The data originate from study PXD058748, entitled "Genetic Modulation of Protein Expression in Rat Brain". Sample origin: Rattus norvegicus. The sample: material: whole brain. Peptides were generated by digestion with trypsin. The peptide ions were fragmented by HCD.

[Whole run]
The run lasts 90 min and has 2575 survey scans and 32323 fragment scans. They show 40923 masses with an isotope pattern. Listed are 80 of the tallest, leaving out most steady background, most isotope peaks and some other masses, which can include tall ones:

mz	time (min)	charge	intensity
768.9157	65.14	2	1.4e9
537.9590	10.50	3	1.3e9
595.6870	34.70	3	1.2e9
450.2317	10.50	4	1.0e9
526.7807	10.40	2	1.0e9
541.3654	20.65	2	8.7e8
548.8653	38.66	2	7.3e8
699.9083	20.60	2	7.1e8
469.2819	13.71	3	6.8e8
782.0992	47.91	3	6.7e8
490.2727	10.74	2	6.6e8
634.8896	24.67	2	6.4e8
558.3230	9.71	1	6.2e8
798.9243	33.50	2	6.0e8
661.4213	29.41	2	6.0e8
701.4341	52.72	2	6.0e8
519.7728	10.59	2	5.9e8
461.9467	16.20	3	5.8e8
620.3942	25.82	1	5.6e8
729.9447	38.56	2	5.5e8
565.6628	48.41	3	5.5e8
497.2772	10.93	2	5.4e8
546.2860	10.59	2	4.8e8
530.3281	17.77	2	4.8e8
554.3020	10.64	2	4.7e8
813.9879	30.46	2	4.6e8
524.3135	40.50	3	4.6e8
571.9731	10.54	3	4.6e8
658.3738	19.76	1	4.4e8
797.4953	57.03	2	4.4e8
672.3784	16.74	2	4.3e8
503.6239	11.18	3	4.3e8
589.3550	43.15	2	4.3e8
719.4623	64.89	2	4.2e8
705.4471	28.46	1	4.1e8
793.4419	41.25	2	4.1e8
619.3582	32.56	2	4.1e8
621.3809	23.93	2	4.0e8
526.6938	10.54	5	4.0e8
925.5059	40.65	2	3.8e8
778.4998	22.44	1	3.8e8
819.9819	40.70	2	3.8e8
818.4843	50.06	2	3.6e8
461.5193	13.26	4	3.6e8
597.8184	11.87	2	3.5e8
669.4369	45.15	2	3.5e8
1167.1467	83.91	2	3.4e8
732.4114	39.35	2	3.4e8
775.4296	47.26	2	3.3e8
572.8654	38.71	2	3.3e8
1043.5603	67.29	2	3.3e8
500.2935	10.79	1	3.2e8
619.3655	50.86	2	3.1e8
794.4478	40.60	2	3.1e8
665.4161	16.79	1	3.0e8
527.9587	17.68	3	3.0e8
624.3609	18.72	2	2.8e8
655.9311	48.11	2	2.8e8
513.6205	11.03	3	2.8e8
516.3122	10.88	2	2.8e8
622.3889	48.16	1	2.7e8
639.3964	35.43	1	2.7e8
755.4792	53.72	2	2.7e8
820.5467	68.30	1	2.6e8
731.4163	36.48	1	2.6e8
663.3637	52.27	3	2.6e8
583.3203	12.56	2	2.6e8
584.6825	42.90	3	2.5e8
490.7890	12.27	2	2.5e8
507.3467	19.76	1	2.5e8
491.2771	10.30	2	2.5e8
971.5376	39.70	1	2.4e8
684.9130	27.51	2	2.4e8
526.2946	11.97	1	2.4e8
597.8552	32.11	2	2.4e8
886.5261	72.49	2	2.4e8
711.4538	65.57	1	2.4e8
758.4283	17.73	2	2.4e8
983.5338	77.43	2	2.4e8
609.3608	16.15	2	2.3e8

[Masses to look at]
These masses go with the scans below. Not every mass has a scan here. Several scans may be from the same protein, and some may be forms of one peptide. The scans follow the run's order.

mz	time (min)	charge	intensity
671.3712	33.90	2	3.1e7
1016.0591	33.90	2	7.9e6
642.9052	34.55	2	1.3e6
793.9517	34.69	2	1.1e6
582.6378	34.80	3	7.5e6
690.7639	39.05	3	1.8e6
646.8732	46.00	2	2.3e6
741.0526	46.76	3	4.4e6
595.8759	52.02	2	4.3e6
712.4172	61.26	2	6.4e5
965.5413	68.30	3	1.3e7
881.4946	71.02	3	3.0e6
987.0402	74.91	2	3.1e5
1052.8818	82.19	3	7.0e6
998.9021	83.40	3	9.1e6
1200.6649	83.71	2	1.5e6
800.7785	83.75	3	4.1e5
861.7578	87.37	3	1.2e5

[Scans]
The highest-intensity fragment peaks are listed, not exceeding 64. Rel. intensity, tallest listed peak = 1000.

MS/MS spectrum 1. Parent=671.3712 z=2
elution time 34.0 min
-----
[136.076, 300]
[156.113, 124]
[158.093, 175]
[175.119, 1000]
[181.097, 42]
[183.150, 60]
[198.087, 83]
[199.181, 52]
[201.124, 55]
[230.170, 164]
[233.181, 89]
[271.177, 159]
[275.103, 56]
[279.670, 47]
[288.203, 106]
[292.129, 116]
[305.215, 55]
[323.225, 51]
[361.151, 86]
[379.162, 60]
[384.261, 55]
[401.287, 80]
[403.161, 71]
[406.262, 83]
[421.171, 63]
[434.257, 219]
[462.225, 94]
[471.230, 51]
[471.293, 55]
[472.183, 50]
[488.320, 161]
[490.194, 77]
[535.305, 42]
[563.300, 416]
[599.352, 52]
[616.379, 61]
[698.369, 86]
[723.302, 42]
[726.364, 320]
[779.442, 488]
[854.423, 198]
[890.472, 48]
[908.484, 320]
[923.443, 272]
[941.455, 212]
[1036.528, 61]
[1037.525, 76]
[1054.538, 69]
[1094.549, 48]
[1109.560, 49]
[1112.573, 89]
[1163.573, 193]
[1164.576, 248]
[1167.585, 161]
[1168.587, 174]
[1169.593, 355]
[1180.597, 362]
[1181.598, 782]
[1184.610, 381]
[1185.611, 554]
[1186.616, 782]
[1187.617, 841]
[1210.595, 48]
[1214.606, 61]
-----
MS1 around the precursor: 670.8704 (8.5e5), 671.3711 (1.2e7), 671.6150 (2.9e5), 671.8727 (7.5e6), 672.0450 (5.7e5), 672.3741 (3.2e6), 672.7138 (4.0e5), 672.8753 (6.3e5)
Call: [TMTpro]-EEYQSLIR - 0.99
Annotated peaks: 136.076: imm. Y, 158.093: y1-NH3, 175.119: y1, 201.124: int SL, 271.177: y2-NH3, 288.203: y2, 292.129: int YQ, 305.215: intact tag, 361.151: int YQS-H2O, 379.162: int YQS, 384.261: y3-NH3, 401.287: y3, 403.161: int EYQ-H2O, 406.262: a1, 421.171: int EYQ, 434.257: b1, 471.293: y4-NH3, 488.320: y4, 535.305: a2, 563.300: b2, 599.352: y5-NH3, 616.379: y5, 698.369: a3, 726.364: b3, 779.442: y6, 854.423: b4, 890.472: y7-H2O, 908.484: y7, 923.443: b5-H2O, 941.455: b5, 1036.528: b6-H2O, 1037.525: b6-H2O+i, 1054.538: b6

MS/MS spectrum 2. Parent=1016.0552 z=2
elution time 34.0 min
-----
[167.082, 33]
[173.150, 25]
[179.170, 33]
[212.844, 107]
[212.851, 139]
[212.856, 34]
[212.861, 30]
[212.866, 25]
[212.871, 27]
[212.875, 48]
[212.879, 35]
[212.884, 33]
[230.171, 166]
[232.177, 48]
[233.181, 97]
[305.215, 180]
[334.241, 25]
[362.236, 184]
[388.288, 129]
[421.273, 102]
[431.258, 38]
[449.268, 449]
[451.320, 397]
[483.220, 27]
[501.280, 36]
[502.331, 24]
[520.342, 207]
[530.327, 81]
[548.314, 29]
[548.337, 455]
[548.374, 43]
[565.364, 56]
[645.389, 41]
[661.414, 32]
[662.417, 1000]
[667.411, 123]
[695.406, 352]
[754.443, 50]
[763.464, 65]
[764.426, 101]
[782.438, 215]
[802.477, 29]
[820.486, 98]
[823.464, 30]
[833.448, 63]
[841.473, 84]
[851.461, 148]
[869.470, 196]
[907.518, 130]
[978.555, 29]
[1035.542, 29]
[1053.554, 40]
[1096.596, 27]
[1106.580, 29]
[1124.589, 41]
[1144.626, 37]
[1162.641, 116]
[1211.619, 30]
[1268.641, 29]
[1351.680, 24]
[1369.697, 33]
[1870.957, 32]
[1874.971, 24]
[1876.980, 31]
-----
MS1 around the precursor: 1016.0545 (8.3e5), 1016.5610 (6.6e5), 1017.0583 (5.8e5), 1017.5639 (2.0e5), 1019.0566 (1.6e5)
Call: [TMTpro]-GSVFSSPSASGTPNK[TMTpro] - 0.99
Annotated peaks: 305.215: intact tag, 334.241: a1, 362.236: b1, 421.273: a2, 431.258: b2-H2O, 449.268: b2, 451.320: y1, 520.342: a3, 530.327: b3-H2O, 548.337: b3, 565.364: y2, 645.389: y3-NH3, 662.417: y3, 667.411: a4, 695.406: b4, 754.443: a5, 763.464: y4, 764.426: b5-H2O, 782.438: b5, 802.477: y5-H2O, 820.486: y5, 841.473: a6, 851.461: b6-H2O, 869.470: b6, 907.518: y6, 978.555: y7, 1035.542: b8-H2O, 1053.554: b8, 1096.596: a9, 1106.580: b9-H2O, 1124.589: b9, 1144.626: y9-H2O, 1162.641: y9, 1211.619: b10, 1268.641: b11, 1351.680: b12-H2O, 1369.697: b12

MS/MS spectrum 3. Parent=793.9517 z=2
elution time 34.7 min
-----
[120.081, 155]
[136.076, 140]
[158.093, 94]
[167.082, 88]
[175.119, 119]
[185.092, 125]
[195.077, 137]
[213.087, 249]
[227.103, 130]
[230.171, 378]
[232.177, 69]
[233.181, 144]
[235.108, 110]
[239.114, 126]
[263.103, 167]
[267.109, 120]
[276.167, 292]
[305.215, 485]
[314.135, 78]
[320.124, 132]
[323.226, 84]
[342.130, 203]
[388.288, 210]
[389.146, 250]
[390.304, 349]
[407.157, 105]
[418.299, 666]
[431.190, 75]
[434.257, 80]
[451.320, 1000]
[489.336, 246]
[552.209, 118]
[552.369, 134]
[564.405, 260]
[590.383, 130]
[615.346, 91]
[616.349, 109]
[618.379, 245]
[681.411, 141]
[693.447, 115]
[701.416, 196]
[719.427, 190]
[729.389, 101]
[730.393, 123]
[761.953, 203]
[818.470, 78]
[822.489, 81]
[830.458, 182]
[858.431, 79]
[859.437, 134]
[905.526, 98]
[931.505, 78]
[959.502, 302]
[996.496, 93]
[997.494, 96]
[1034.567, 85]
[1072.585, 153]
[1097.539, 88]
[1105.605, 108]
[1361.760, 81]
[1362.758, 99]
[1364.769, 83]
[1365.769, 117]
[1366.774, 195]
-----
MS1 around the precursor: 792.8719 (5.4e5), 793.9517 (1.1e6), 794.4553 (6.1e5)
Call: [TMTpro]-LAEM[Oxidation]EEIK[TMTpro] - 0.99
Annotated peaks: 305.215: intact tag, 390.304: a1, 418.299: b1, 451.320: y1, 489.336: b2, 564.405: y2, 590.383: a3, 618.379: b3, 693.447: y3, 701.416: b4-CH4SO, 761.953: precursor-CH4SO^2, 822.489: y4, 830.458: b5-CH4SO, 905.526: y5-CH4SO, 959.502: b6-CH4SO, 1034.567: y6-CH4SO, 1072.585: b7-CH4SO, 1105.605: y7-CH4SO

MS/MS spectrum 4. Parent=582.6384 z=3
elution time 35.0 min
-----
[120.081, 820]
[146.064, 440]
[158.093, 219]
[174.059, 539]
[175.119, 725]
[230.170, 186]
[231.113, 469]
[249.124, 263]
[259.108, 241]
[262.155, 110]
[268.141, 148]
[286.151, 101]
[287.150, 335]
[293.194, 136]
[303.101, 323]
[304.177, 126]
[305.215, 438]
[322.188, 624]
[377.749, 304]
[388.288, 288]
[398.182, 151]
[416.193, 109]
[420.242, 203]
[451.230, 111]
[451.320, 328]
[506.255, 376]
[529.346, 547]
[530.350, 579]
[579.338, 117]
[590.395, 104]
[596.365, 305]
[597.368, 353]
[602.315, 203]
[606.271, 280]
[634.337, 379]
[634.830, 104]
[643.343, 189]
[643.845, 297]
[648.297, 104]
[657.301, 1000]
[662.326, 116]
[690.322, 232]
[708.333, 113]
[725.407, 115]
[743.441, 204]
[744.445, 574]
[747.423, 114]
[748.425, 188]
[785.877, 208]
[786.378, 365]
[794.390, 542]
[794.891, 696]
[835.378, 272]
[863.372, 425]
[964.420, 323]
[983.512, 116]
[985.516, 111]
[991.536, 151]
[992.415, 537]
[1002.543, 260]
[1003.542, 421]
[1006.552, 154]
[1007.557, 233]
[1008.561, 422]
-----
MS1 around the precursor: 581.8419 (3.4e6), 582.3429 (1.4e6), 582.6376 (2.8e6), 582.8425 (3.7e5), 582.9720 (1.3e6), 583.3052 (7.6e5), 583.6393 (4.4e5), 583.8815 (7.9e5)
Call: [Acetyl]-MEFRQEEFRK[TMTpro] - 0.99
Annotated peaks: 120.081: imm. F, 146.064: a1, 174.059: b1, 303.101: b2, 305.215: intact tag, 377.749: y3^2, 451.320: y1, 590.395: y2-NH3, 606.271: b4, 648.297: b9^2, 835.378: a6, 863.372: b6, 964.420: a7, 992.415: b7
Likely co-fragmented peptide: [TMTpro]-DVDLLQR, 2+, precursor 581.84. Ions: 175.119: y1, 529.346: y4, 634.337: b3, 743.441: y6, 747.423: b4

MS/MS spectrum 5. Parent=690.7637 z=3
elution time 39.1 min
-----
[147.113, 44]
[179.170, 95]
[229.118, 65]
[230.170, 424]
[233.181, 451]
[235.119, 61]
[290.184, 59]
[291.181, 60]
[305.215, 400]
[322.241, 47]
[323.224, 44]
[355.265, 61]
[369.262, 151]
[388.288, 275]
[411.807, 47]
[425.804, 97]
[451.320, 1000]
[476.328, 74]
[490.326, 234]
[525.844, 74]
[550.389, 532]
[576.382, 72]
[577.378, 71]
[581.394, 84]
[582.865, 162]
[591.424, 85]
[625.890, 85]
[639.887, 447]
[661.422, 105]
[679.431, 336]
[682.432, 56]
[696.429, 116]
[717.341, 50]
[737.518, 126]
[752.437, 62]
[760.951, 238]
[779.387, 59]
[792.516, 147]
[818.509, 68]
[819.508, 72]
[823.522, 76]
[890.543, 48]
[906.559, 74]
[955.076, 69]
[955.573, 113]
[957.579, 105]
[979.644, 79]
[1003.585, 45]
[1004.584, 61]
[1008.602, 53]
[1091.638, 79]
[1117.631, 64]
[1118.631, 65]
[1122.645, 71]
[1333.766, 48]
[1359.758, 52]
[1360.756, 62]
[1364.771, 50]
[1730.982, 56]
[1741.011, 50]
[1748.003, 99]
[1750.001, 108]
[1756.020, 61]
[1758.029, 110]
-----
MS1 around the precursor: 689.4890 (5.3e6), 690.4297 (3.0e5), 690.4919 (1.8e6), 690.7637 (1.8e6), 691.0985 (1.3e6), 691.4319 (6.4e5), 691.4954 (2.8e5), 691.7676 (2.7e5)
Call: [TMTpro]-K[TMTpro]LEANNLEVK[TMTpro] - 0.99
Annotated peaks: 229.118: int EV, 305.215: intact tag, 369.262: b1^2, 425.804: b2^2, 451.320: y1, 490.326: b3^2, 525.844: b4^2, 550.389: y2, 582.865: b5^2, 639.887: b6^2, 661.422: y3-H2O, 679.431: y3, 696.429: b7^2, 737.518: b1, 752.437: b8-NH3^2, 760.951: b8^2, 792.516: y4, 906.559: y5, 979.644: b3, 1091.638: y7, 1333.766: y9

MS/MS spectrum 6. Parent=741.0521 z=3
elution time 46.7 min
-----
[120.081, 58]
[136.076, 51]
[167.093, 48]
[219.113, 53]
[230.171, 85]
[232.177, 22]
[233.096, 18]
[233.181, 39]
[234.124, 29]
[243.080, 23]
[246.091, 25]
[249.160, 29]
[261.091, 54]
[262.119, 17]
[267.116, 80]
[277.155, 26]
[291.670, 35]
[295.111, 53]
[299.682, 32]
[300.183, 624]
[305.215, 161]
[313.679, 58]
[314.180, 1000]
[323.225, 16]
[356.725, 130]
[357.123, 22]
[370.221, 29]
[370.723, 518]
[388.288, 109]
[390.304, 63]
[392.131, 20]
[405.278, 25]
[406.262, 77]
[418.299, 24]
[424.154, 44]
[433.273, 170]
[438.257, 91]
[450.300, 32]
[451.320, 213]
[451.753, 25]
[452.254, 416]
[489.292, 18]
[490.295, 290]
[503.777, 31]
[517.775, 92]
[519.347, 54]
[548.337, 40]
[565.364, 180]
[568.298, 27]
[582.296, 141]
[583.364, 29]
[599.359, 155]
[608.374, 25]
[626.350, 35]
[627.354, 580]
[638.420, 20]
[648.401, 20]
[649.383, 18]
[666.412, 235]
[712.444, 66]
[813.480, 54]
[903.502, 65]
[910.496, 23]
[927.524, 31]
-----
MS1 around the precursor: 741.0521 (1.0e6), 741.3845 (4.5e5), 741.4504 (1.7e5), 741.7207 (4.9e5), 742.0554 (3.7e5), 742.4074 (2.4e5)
Call: [TMTpro]-QGHIYMEMNFTNK[TMTpro] - 0.99
Annotated peaks: 120.081: imm. F, 136.076: imm. Y, 233.096: int ME-CO, 234.124: int NF-CO, 243.080: int ME-H2O, 246.091: int MN, 249.160: int IY-CO, 261.091: int ME, 262.119: int NF, 267.116: int YM-CO, 277.155: int IY, 295.111: int YM, 305.215: intact tag, 314.180: b3^2, 370.723: b4^2, 392.131: int MEM, 405.278: a1, 424.154: int YME, 433.273: b1, 451.320: y1, 452.254: b5^2, 490.295: b2, 517.775: b6^2, 548.337: y2-NH3, 565.364: y2, 582.296: b7^2, 599.359: a3, 627.354: b3, 648.401: y3-H2O, 649.383: y3-NH3, 666.412: y3, 813.480: y4, 903.502: b5, 910.496: y5-NH3, 927.524: y5

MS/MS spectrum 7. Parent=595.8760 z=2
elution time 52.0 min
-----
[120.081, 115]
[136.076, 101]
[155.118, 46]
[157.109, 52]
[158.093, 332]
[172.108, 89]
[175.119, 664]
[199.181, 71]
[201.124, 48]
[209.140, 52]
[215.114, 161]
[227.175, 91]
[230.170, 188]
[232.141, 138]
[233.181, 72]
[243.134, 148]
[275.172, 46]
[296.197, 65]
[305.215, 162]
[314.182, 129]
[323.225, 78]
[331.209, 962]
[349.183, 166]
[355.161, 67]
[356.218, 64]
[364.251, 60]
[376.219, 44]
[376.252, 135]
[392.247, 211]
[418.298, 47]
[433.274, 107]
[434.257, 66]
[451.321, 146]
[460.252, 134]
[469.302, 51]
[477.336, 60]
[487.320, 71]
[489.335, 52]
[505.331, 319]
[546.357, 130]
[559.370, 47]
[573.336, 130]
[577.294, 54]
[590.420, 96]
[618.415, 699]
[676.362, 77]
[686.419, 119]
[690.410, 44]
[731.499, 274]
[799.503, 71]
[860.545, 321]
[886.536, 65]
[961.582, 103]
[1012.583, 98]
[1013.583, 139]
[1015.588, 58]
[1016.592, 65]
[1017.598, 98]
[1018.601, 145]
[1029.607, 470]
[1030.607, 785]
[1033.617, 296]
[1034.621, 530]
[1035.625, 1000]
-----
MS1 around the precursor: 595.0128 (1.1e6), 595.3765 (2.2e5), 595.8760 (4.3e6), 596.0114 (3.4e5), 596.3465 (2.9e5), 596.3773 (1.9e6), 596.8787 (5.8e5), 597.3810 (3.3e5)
Call: [TMTpro]-SLLLEVGR - 0.99
Annotated peaks: 157.109: y1-H2O, 158.093: y1-NH3, 175.119: y1, 199.181: int LL-CO, 215.114: y2-NH3, 227.175: int LL, 232.141: y2, 243.134: int LE, 305.215: intact tag, 314.182: y3-NH3, 331.209: y3, 356.218: int LLE, 364.251: a1, 392.247: b1, 460.252: y4, 469.302: int LLLE, 477.336: a2, 487.320: b2-H2O, 505.331: b2, 573.336: y5, 590.420: a3, 618.415: b3, 686.419: y6, 731.499: b4, 799.503: y7, 860.545: b5

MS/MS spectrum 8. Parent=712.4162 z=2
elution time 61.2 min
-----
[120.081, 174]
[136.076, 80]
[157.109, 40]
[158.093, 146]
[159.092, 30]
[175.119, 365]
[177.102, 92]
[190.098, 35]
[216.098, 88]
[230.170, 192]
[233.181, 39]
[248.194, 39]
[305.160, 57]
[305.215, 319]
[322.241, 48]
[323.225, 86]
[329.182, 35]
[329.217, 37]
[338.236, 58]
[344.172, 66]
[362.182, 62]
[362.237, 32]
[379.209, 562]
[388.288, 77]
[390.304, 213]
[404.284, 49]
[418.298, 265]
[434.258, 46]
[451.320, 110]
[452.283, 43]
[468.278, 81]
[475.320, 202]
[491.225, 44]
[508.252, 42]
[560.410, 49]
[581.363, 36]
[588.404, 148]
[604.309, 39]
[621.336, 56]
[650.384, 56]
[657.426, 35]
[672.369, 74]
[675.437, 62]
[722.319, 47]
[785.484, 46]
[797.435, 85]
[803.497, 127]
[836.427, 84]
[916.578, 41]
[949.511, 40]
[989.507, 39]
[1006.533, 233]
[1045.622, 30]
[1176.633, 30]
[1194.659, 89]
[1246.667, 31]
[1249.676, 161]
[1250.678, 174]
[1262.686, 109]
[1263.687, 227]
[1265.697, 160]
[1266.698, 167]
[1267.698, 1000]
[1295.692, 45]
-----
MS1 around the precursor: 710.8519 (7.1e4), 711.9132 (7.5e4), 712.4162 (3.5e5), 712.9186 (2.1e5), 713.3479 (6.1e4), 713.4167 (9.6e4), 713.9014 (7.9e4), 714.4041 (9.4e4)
Call: [TMTpro]-IGLSQLEGFR - 0.99
Annotated peaks: 120.081: imm. F, 157.109: y1-H2O, 158.093: y1-NH3, 175.119: y1, 216.098: int SQ, 305.160: y2-NH3, 305.215: intact tag, 329.182: int LSQ, 362.182: y3-NH3, 379.209: y3, 390.304: a1, 418.298: b1, 475.320: b2, 491.225: y4-NH3, 508.252: y4, 560.410: a3, 588.404: b3, 604.309: y5-NH3, 621.336: y5, 657.426: b4-H2O, 675.437: b4, 785.484: b5-H2O, 803.497: b5, 836.427: y7, 916.578: b6, 949.511: y8, 989.507: y9-NH3, 1006.533: y9, 1045.622: b7

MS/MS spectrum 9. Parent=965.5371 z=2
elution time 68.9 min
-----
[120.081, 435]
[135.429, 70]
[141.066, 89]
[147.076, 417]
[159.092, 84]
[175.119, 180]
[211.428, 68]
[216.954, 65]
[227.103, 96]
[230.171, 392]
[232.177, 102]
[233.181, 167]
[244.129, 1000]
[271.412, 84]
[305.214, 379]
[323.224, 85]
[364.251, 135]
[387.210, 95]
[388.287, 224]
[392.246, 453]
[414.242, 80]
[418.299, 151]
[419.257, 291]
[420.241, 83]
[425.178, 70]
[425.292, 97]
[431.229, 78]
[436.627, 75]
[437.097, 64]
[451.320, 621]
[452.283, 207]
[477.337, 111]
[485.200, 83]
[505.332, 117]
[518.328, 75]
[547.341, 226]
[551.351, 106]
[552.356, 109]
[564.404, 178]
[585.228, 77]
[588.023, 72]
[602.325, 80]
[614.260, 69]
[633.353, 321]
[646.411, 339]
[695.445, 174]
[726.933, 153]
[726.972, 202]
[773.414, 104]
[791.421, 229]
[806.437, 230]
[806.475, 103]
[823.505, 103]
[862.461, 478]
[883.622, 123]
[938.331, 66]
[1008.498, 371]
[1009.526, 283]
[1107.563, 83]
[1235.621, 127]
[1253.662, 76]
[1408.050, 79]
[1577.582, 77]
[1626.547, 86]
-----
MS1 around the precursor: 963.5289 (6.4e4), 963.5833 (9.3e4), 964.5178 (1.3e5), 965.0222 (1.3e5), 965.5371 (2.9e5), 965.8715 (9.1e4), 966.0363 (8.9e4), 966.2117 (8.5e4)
Call: [TMTpro]-SLWDSDVQMLK[TMTpro] - 0.98
Annotated peaks: 159.092: imm. W, 305.214: intact tag, 364.251: a1, 392.246: b1, 451.320: y1, 477.337: a2, 505.332: b2, 564.404: y2, 695.445: y3, 806.437: b4, 806.475: y4-NH3, 823.505: y4, 1008.498: b6, 1107.563: b7, 1235.621: b8
Likely co-fragmented peptide: [TMTpro]-NVDGTAFVIFGVQDEDK[TMTpro]K[TMTpro], 3+, precursor 965.54. Ions: 518.328: b2, 633.353: b3, 791.421: b5, 862.461: b6, 883.622: y2, 1009.526: b7

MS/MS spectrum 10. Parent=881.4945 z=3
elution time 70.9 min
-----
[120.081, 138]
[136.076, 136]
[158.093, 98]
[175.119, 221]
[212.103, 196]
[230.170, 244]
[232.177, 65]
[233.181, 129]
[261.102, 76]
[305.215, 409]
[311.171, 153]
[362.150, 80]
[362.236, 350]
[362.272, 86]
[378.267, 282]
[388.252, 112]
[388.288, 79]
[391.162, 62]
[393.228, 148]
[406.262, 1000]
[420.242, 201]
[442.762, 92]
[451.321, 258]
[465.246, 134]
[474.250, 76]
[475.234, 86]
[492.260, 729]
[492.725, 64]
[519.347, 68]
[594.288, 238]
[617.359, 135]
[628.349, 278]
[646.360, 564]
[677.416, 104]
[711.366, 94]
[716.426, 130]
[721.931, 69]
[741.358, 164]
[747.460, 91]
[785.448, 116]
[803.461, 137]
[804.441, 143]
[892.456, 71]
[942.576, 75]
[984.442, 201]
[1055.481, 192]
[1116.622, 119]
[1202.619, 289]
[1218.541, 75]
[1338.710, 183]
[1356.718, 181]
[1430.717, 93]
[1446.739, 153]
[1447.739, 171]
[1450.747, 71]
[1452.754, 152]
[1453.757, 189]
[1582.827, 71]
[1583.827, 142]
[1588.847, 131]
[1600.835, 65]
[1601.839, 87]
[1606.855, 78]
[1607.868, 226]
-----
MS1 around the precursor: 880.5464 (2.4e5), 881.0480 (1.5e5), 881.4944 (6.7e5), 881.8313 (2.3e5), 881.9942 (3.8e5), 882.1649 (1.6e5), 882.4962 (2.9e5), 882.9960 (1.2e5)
Call: [TMTpro]-C[Carbamidomethyl]EFQDAYVLLSEK[TMTpro]K[TMTpro] - 0.99
Annotated peaks: 120.081: imm. F, 136.076: imm. Y, 305.215: intact tag, 451.321: y1, 465.246: b1, 594.288: b2, 741.358: b3, 984.442: b5, 1055.481: b6, 1218.541: b7

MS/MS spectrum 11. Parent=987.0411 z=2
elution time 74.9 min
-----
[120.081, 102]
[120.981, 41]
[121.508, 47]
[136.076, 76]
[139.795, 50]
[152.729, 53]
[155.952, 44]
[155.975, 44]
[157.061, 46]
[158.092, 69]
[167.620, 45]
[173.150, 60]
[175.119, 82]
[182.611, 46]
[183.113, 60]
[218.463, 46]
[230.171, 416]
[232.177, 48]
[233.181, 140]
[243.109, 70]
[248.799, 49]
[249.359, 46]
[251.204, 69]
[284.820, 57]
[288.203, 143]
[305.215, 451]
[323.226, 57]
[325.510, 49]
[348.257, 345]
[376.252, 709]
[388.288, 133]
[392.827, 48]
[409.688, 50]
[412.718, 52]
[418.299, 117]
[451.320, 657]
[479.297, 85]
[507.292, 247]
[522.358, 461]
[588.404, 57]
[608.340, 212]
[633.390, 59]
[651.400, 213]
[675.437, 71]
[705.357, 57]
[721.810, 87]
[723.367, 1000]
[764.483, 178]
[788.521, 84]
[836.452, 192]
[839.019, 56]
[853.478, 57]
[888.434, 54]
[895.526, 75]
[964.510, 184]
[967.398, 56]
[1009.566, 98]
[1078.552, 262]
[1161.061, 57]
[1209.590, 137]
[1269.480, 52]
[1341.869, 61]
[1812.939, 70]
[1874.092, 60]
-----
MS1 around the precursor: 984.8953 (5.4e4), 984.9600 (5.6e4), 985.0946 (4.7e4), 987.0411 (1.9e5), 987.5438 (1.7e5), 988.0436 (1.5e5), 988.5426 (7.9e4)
Call: [TMTpro]-AMTDLQNMLEAK[TMTpro] - 0.99
Annotated peaks: 243.109: int QN, 305.215: intact tag, 348.257: a1, 376.252: b1, 451.320: y1, 479.297: a2, 507.292: b2, 522.358: y2, 608.340: b3, 633.390: y3-H2O, 651.400: y3, 705.357: b4-H2O, 723.367: b4, 764.483: y4, 836.452: b5, 895.526: y5, 964.510: b6, 1009.566: y6, 1078.552: b7, 1209.590: b8

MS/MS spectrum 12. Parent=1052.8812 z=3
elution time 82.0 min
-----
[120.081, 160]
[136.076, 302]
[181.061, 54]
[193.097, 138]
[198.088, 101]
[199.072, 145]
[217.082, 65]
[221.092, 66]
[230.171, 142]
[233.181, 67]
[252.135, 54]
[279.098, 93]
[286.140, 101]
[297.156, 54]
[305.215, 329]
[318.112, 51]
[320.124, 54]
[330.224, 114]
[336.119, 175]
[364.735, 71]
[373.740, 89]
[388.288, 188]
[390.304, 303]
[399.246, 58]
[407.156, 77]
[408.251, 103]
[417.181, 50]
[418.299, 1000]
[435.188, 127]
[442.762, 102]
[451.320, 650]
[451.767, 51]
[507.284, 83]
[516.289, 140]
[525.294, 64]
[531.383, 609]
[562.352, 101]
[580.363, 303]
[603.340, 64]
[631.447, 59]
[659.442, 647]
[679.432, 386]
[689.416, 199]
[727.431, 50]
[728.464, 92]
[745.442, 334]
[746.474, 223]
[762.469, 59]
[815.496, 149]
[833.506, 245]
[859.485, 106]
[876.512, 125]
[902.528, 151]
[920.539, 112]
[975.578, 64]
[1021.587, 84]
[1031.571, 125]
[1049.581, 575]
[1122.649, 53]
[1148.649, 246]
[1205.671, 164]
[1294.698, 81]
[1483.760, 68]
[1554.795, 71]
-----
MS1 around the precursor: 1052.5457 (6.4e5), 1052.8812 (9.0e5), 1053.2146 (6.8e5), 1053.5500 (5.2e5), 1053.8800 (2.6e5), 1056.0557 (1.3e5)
Call: [TMTpro]-ILQSSSEVGYDAMLGDFVNM[Oxidation]VEK[TMTpro] - 0.45 / [TMTpro]-ILQSSSEVGYDAM[Oxidation]LGDFVNMVEK[TMTpro] - 0.45
The doubt is over which residue is modified.
Annotated peaks under the best match: 120.081: imm. F, 136.076: imm. Y, 193.097: int GY-CO, 199.072: int SE-H2O, 217.082: int SE, 221.092: int GY, 279.098: int YD, 286.140: int EVG, 305.215: intact tag, 318.112: int DAM, 320.124: int GDF, 336.119: int GYD, 390.304: a1, 407.156: int GYDA, 417.181: int MLGD, 418.299: b1, 435.188: int VGYD, 451.320: y1, 531.383: b2, 562.352: y2-H2O, 580.363: y2, 631.447: a3, 659.442: b3, 679.432: y3, 728.464: b4-H2O, 746.474: b4, 762.469: y4-CH4SO, 815.496: b5-H2O, 833.506: b5, 876.512: y5-CH4SO, 902.528: b6-H2O, 920.539: b6, 975.578: y6-CH4SO, 1021.587: a7, 1031.571: b7-H2O, 1049.581: b7, 1122.649: y7-CH4SO, 1148.649: b8, 1205.671: b9, 1294.698: y9-CH4SO, 1483.760: b11, 1554.795: b12

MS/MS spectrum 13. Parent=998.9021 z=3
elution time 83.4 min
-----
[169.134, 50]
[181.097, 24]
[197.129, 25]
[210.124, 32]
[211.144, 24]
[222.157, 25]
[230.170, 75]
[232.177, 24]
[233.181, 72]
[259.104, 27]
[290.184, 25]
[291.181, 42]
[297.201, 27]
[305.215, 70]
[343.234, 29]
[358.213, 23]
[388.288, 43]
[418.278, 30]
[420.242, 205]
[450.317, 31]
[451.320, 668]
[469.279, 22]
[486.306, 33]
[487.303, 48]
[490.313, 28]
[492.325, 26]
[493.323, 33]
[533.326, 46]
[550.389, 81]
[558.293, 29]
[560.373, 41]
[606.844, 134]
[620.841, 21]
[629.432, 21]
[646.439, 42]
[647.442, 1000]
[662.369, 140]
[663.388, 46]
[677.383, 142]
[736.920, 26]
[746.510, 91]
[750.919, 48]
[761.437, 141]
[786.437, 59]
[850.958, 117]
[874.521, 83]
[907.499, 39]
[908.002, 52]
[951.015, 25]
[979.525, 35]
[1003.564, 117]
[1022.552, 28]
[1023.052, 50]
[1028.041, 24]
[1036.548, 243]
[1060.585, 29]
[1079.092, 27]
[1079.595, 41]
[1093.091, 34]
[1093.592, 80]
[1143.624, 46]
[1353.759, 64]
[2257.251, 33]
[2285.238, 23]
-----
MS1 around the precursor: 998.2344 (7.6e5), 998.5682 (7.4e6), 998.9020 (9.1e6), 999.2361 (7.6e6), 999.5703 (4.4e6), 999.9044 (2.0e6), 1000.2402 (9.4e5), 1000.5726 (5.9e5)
Call: [TMTpro]-DIEVLEGM[Oxidation]PLFAELSGNLVPVK[TMTpro] - 0.90
Annotated peaks: 169.134: int VP-CO, 197.129: int VP, 211.144: int PL, 259.104: int SGN, 305.215: intact tag, 358.213: int PLF, 420.242: b1, 451.320: y1, 533.326: b2, 550.389: y2, 558.293: int PLFAE, 629.432: y3-H2O, 647.442: y3, 662.369: b3, 746.510: y4, 761.437: b4, 874.521: b5, 1003.564: b6, 1060.585: b7, 1143.624: b8-CH4SO, 1353.759: b10-CH4SO

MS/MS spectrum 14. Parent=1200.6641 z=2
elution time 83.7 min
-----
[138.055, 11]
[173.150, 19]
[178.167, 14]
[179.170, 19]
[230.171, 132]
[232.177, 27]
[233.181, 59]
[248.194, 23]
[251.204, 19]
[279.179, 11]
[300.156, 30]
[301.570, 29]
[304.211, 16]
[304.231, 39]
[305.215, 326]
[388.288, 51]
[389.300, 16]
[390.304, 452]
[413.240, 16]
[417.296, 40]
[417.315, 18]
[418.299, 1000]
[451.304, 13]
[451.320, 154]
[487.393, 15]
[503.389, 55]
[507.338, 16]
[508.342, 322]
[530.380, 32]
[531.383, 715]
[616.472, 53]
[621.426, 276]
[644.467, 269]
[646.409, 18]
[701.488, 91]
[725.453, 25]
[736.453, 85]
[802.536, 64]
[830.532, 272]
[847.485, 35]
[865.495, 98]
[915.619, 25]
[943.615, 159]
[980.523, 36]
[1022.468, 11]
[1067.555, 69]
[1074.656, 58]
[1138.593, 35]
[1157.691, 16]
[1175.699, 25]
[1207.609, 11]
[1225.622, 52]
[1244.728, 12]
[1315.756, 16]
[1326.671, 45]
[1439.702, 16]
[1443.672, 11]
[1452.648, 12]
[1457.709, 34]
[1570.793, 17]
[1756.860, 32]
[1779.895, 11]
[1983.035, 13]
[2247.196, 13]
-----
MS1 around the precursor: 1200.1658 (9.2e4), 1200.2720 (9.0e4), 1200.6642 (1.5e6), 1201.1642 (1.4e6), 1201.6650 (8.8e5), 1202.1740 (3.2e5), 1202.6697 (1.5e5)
Call: [TMTpro]-ILIGELMTSASDEDLGK[TMTpro] - 0.99
Annotated peaks: 300.156: int IGE, 305.215: intact tag, 390.304: a1, 413.240: int LIGE, 418.299: b1, 451.320: y1, 503.389: a2, 508.342: y2, 531.383: b2, 616.472: a3, 621.426: y3, 644.467: b3, 701.488: b4, 736.453: y4, 802.536: a5, 830.532: b5, 847.485: y5-H2O, 865.495: y5, 915.619: a6, 943.615: b6, 980.523: y6, 1067.555: y7, 1074.656: b7, 1138.593: y8, 1157.691: b8-H2O, 1175.699: b8, 1207.609: y9-H2O, 1225.622: y9, 1244.728: b9-H2O, 1315.756: b10-H2O, 1326.671: y10, 1439.702: y11-H2O, 1457.709: y11, 1570.793: y12, 1756.860: y14, 1779.895: b14, 1983.035: y16

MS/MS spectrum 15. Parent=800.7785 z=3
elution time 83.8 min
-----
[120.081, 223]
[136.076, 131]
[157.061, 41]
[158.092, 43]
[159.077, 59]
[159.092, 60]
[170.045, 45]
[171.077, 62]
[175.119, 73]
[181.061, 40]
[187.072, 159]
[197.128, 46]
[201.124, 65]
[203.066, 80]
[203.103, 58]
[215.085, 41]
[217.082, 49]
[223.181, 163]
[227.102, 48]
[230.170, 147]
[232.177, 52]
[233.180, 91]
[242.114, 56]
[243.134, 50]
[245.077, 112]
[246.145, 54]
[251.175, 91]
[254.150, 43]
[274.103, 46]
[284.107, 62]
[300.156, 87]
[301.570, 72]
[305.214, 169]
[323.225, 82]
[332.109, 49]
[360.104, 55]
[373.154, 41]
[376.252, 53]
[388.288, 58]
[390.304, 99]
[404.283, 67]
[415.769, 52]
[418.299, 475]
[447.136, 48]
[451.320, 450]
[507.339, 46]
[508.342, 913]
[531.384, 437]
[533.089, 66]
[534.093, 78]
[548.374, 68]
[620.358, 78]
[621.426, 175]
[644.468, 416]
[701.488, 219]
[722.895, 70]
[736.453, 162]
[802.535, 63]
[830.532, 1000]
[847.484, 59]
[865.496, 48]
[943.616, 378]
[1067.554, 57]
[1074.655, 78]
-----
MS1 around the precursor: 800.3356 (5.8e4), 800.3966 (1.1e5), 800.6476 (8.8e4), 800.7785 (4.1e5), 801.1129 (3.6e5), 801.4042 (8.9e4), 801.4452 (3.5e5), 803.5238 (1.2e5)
The same neutral mass as scan 14, in a different charge state and at about the same time. Recurring here: scan 14's b6, b7, y1, y2, y3, y4, y5 and y7.
Call: [TMTpro]-ILIGELMTSASDEDLGK[TMTpro] - 0.99
Annotated peaks: 159.077: int SA, 187.072: int GE, 203.066: int SD, 217.082: int DE-CO, 243.134: int EL, 245.077: int DE, 274.103: int ASD, 300.156: int IGE, 305.214: intact tag, 332.109: int SDE, 360.104: int DED, 390.304: a1, 418.299: b1, 447.136: int SDED, 451.320: y1, 508.342: y2, 531.384: b2, 621.426: y3, 644.468: b3, 701.488: b4, 736.453: y4, 802.535: a5, 830.532: b5, 847.484: y5-H2O, 865.496: y5, 943.616: b6, 1067.554: y7, 1074.655: b7

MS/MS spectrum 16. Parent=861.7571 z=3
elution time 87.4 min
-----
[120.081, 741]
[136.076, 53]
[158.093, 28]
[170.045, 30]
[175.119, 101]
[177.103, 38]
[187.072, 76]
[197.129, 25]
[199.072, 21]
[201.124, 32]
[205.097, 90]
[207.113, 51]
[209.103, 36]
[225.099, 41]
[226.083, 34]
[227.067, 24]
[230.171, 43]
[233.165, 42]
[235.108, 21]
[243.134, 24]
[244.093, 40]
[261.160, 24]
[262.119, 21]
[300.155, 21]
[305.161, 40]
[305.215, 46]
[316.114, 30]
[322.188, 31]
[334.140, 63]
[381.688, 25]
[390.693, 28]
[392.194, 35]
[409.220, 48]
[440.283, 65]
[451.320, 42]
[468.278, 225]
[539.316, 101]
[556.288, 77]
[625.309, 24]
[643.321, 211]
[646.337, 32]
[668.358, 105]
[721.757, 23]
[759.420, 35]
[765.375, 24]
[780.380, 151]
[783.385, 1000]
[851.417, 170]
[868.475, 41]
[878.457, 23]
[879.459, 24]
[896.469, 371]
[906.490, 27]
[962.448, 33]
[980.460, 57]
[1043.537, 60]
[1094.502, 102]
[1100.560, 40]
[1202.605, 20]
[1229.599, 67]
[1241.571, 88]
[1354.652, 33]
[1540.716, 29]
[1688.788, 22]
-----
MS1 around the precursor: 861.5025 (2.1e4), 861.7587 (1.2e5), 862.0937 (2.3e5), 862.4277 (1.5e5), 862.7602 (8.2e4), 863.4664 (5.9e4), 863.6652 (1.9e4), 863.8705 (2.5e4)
Call: [TMTpro]-YAEDIFGELFNEAHSFSFR - 0.99
Annotated peaks: 120.081: imm. F, 136.076: imm. Y, 158.093: y1-NH3, 175.119: y1, 177.103: int FG-CO, 187.072: int GE, 205.097: int FG, 207.113: int SF-CO, 209.103: int AH, 225.099: int HS, 226.083: int NE-H2O, 233.165: int IF-CO, 235.108: int SF, 243.134: int EL, 244.093: int NE, 261.160: int IF, 262.119: int FN, 300.155: int GEL, 305.161: y2-NH3, 305.215: intact tag, 316.114: int AED, 322.188: y2, 334.140: int FGE, 381.688: y6-H2O^2, 390.693: y6^2, 392.194: y3-NH3, 409.220: y3, 440.283: a1, 468.278: b1, 539.316: b2, 556.288: y4, 625.309: y5-H2O, 643.321: y5, 668.358: b3, 765.375: b4-H2O, 780.380: y6, 783.385: b4, 851.417: y7, 868.475: a5, 878.457: b5-H2O, 879.459: b5-H2O+i, 896.469: b5, 962.448: y8-H2O, 980.460: y8, 1043.537: b6, 1094.502: y9, 1100.560: b7, 1229.599: b8, 1241.571: y10, 1354.652: y11, 1540.716: y13

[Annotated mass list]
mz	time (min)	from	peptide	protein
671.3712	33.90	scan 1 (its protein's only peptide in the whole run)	[TMTpro]-EEYQSLIR	Ufc1 (rests on one peptide)
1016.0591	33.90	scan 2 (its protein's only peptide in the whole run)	[TMTpro]-GSVFSSPSASGTPNK[TMTpro]	Cald1 (rests on one peptide)
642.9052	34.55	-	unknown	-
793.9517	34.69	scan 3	[TMTpro]-LAEM[Oxidation]EEIK[TMTpro]	Eea1
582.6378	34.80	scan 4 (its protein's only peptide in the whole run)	[Acetyl]-MEFRQEEFRK[TMTpro]	Slc17a7 (rests on one peptide)
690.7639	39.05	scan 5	[TMTpro]-K[TMTpro]LEANNLEVK[TMTpro]	Eea1
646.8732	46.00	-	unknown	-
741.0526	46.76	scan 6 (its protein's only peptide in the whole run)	[TMTpro]-QGHIYMEMNFTNK[TMTpro]	Ap2b1 (rests on one peptide)
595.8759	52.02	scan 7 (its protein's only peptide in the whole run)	[TMTpro]-SLLLEVGR	Slc25a26 (rests on one peptide)
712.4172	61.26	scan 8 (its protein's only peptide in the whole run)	[TMTpro]-IGLSQLEGFR	Dagla (rests on one peptide)
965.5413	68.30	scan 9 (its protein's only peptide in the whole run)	[TMTpro]-SLWDSDVQMLK[TMTpro]	Cep97 (rests on one peptide)
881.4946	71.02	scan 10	[TMTpro]-C[Carbamidomethyl]EFQDAYVLLSEK[TMTpro]K[TMTpro]	Hspd1
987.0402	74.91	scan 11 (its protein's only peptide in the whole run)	[TMTpro]-AMTDLQNMLEAK[TMTpro]	Golga3 (rests on one peptide)
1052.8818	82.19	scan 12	[TMTpro]-ILQSSSEVGYDAMLGDFVNM[Oxidation]VEK[TMTpro] (site uncertain)	Hspd1
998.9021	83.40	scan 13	[TMTpro]-DIEVLEGM[Oxidation]PLFAELSGNLVPVK[TMTpro]	Ank1
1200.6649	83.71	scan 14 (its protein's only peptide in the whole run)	[TMTpro]-ILIGELMTSASDEDLGK[TMTpro]	Dennd5b (rests on one peptide)
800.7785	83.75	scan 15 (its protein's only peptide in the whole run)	[TMTpro]-ILIGELMTSASDEDLGK[TMTpro]	Dennd5b (rests on one peptide)
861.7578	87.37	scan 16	[TMTpro]-YAEDIFGELFNEAHSFSFR	Wasf1

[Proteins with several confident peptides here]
- Scans 3 and 5: 2 peptides of Early endosome antigen 1 (Eea1, A0A8I6AIN6). These scans cover residues 881-890 and 1273-1280 of its 1558 residues.
- Scans 10 and 12: 2 peptides of 60 kDa heat shock protein, mitochondrial (Hspd1, P63039). These scans cover residues 237-250 and 494-516 of its 573 residues.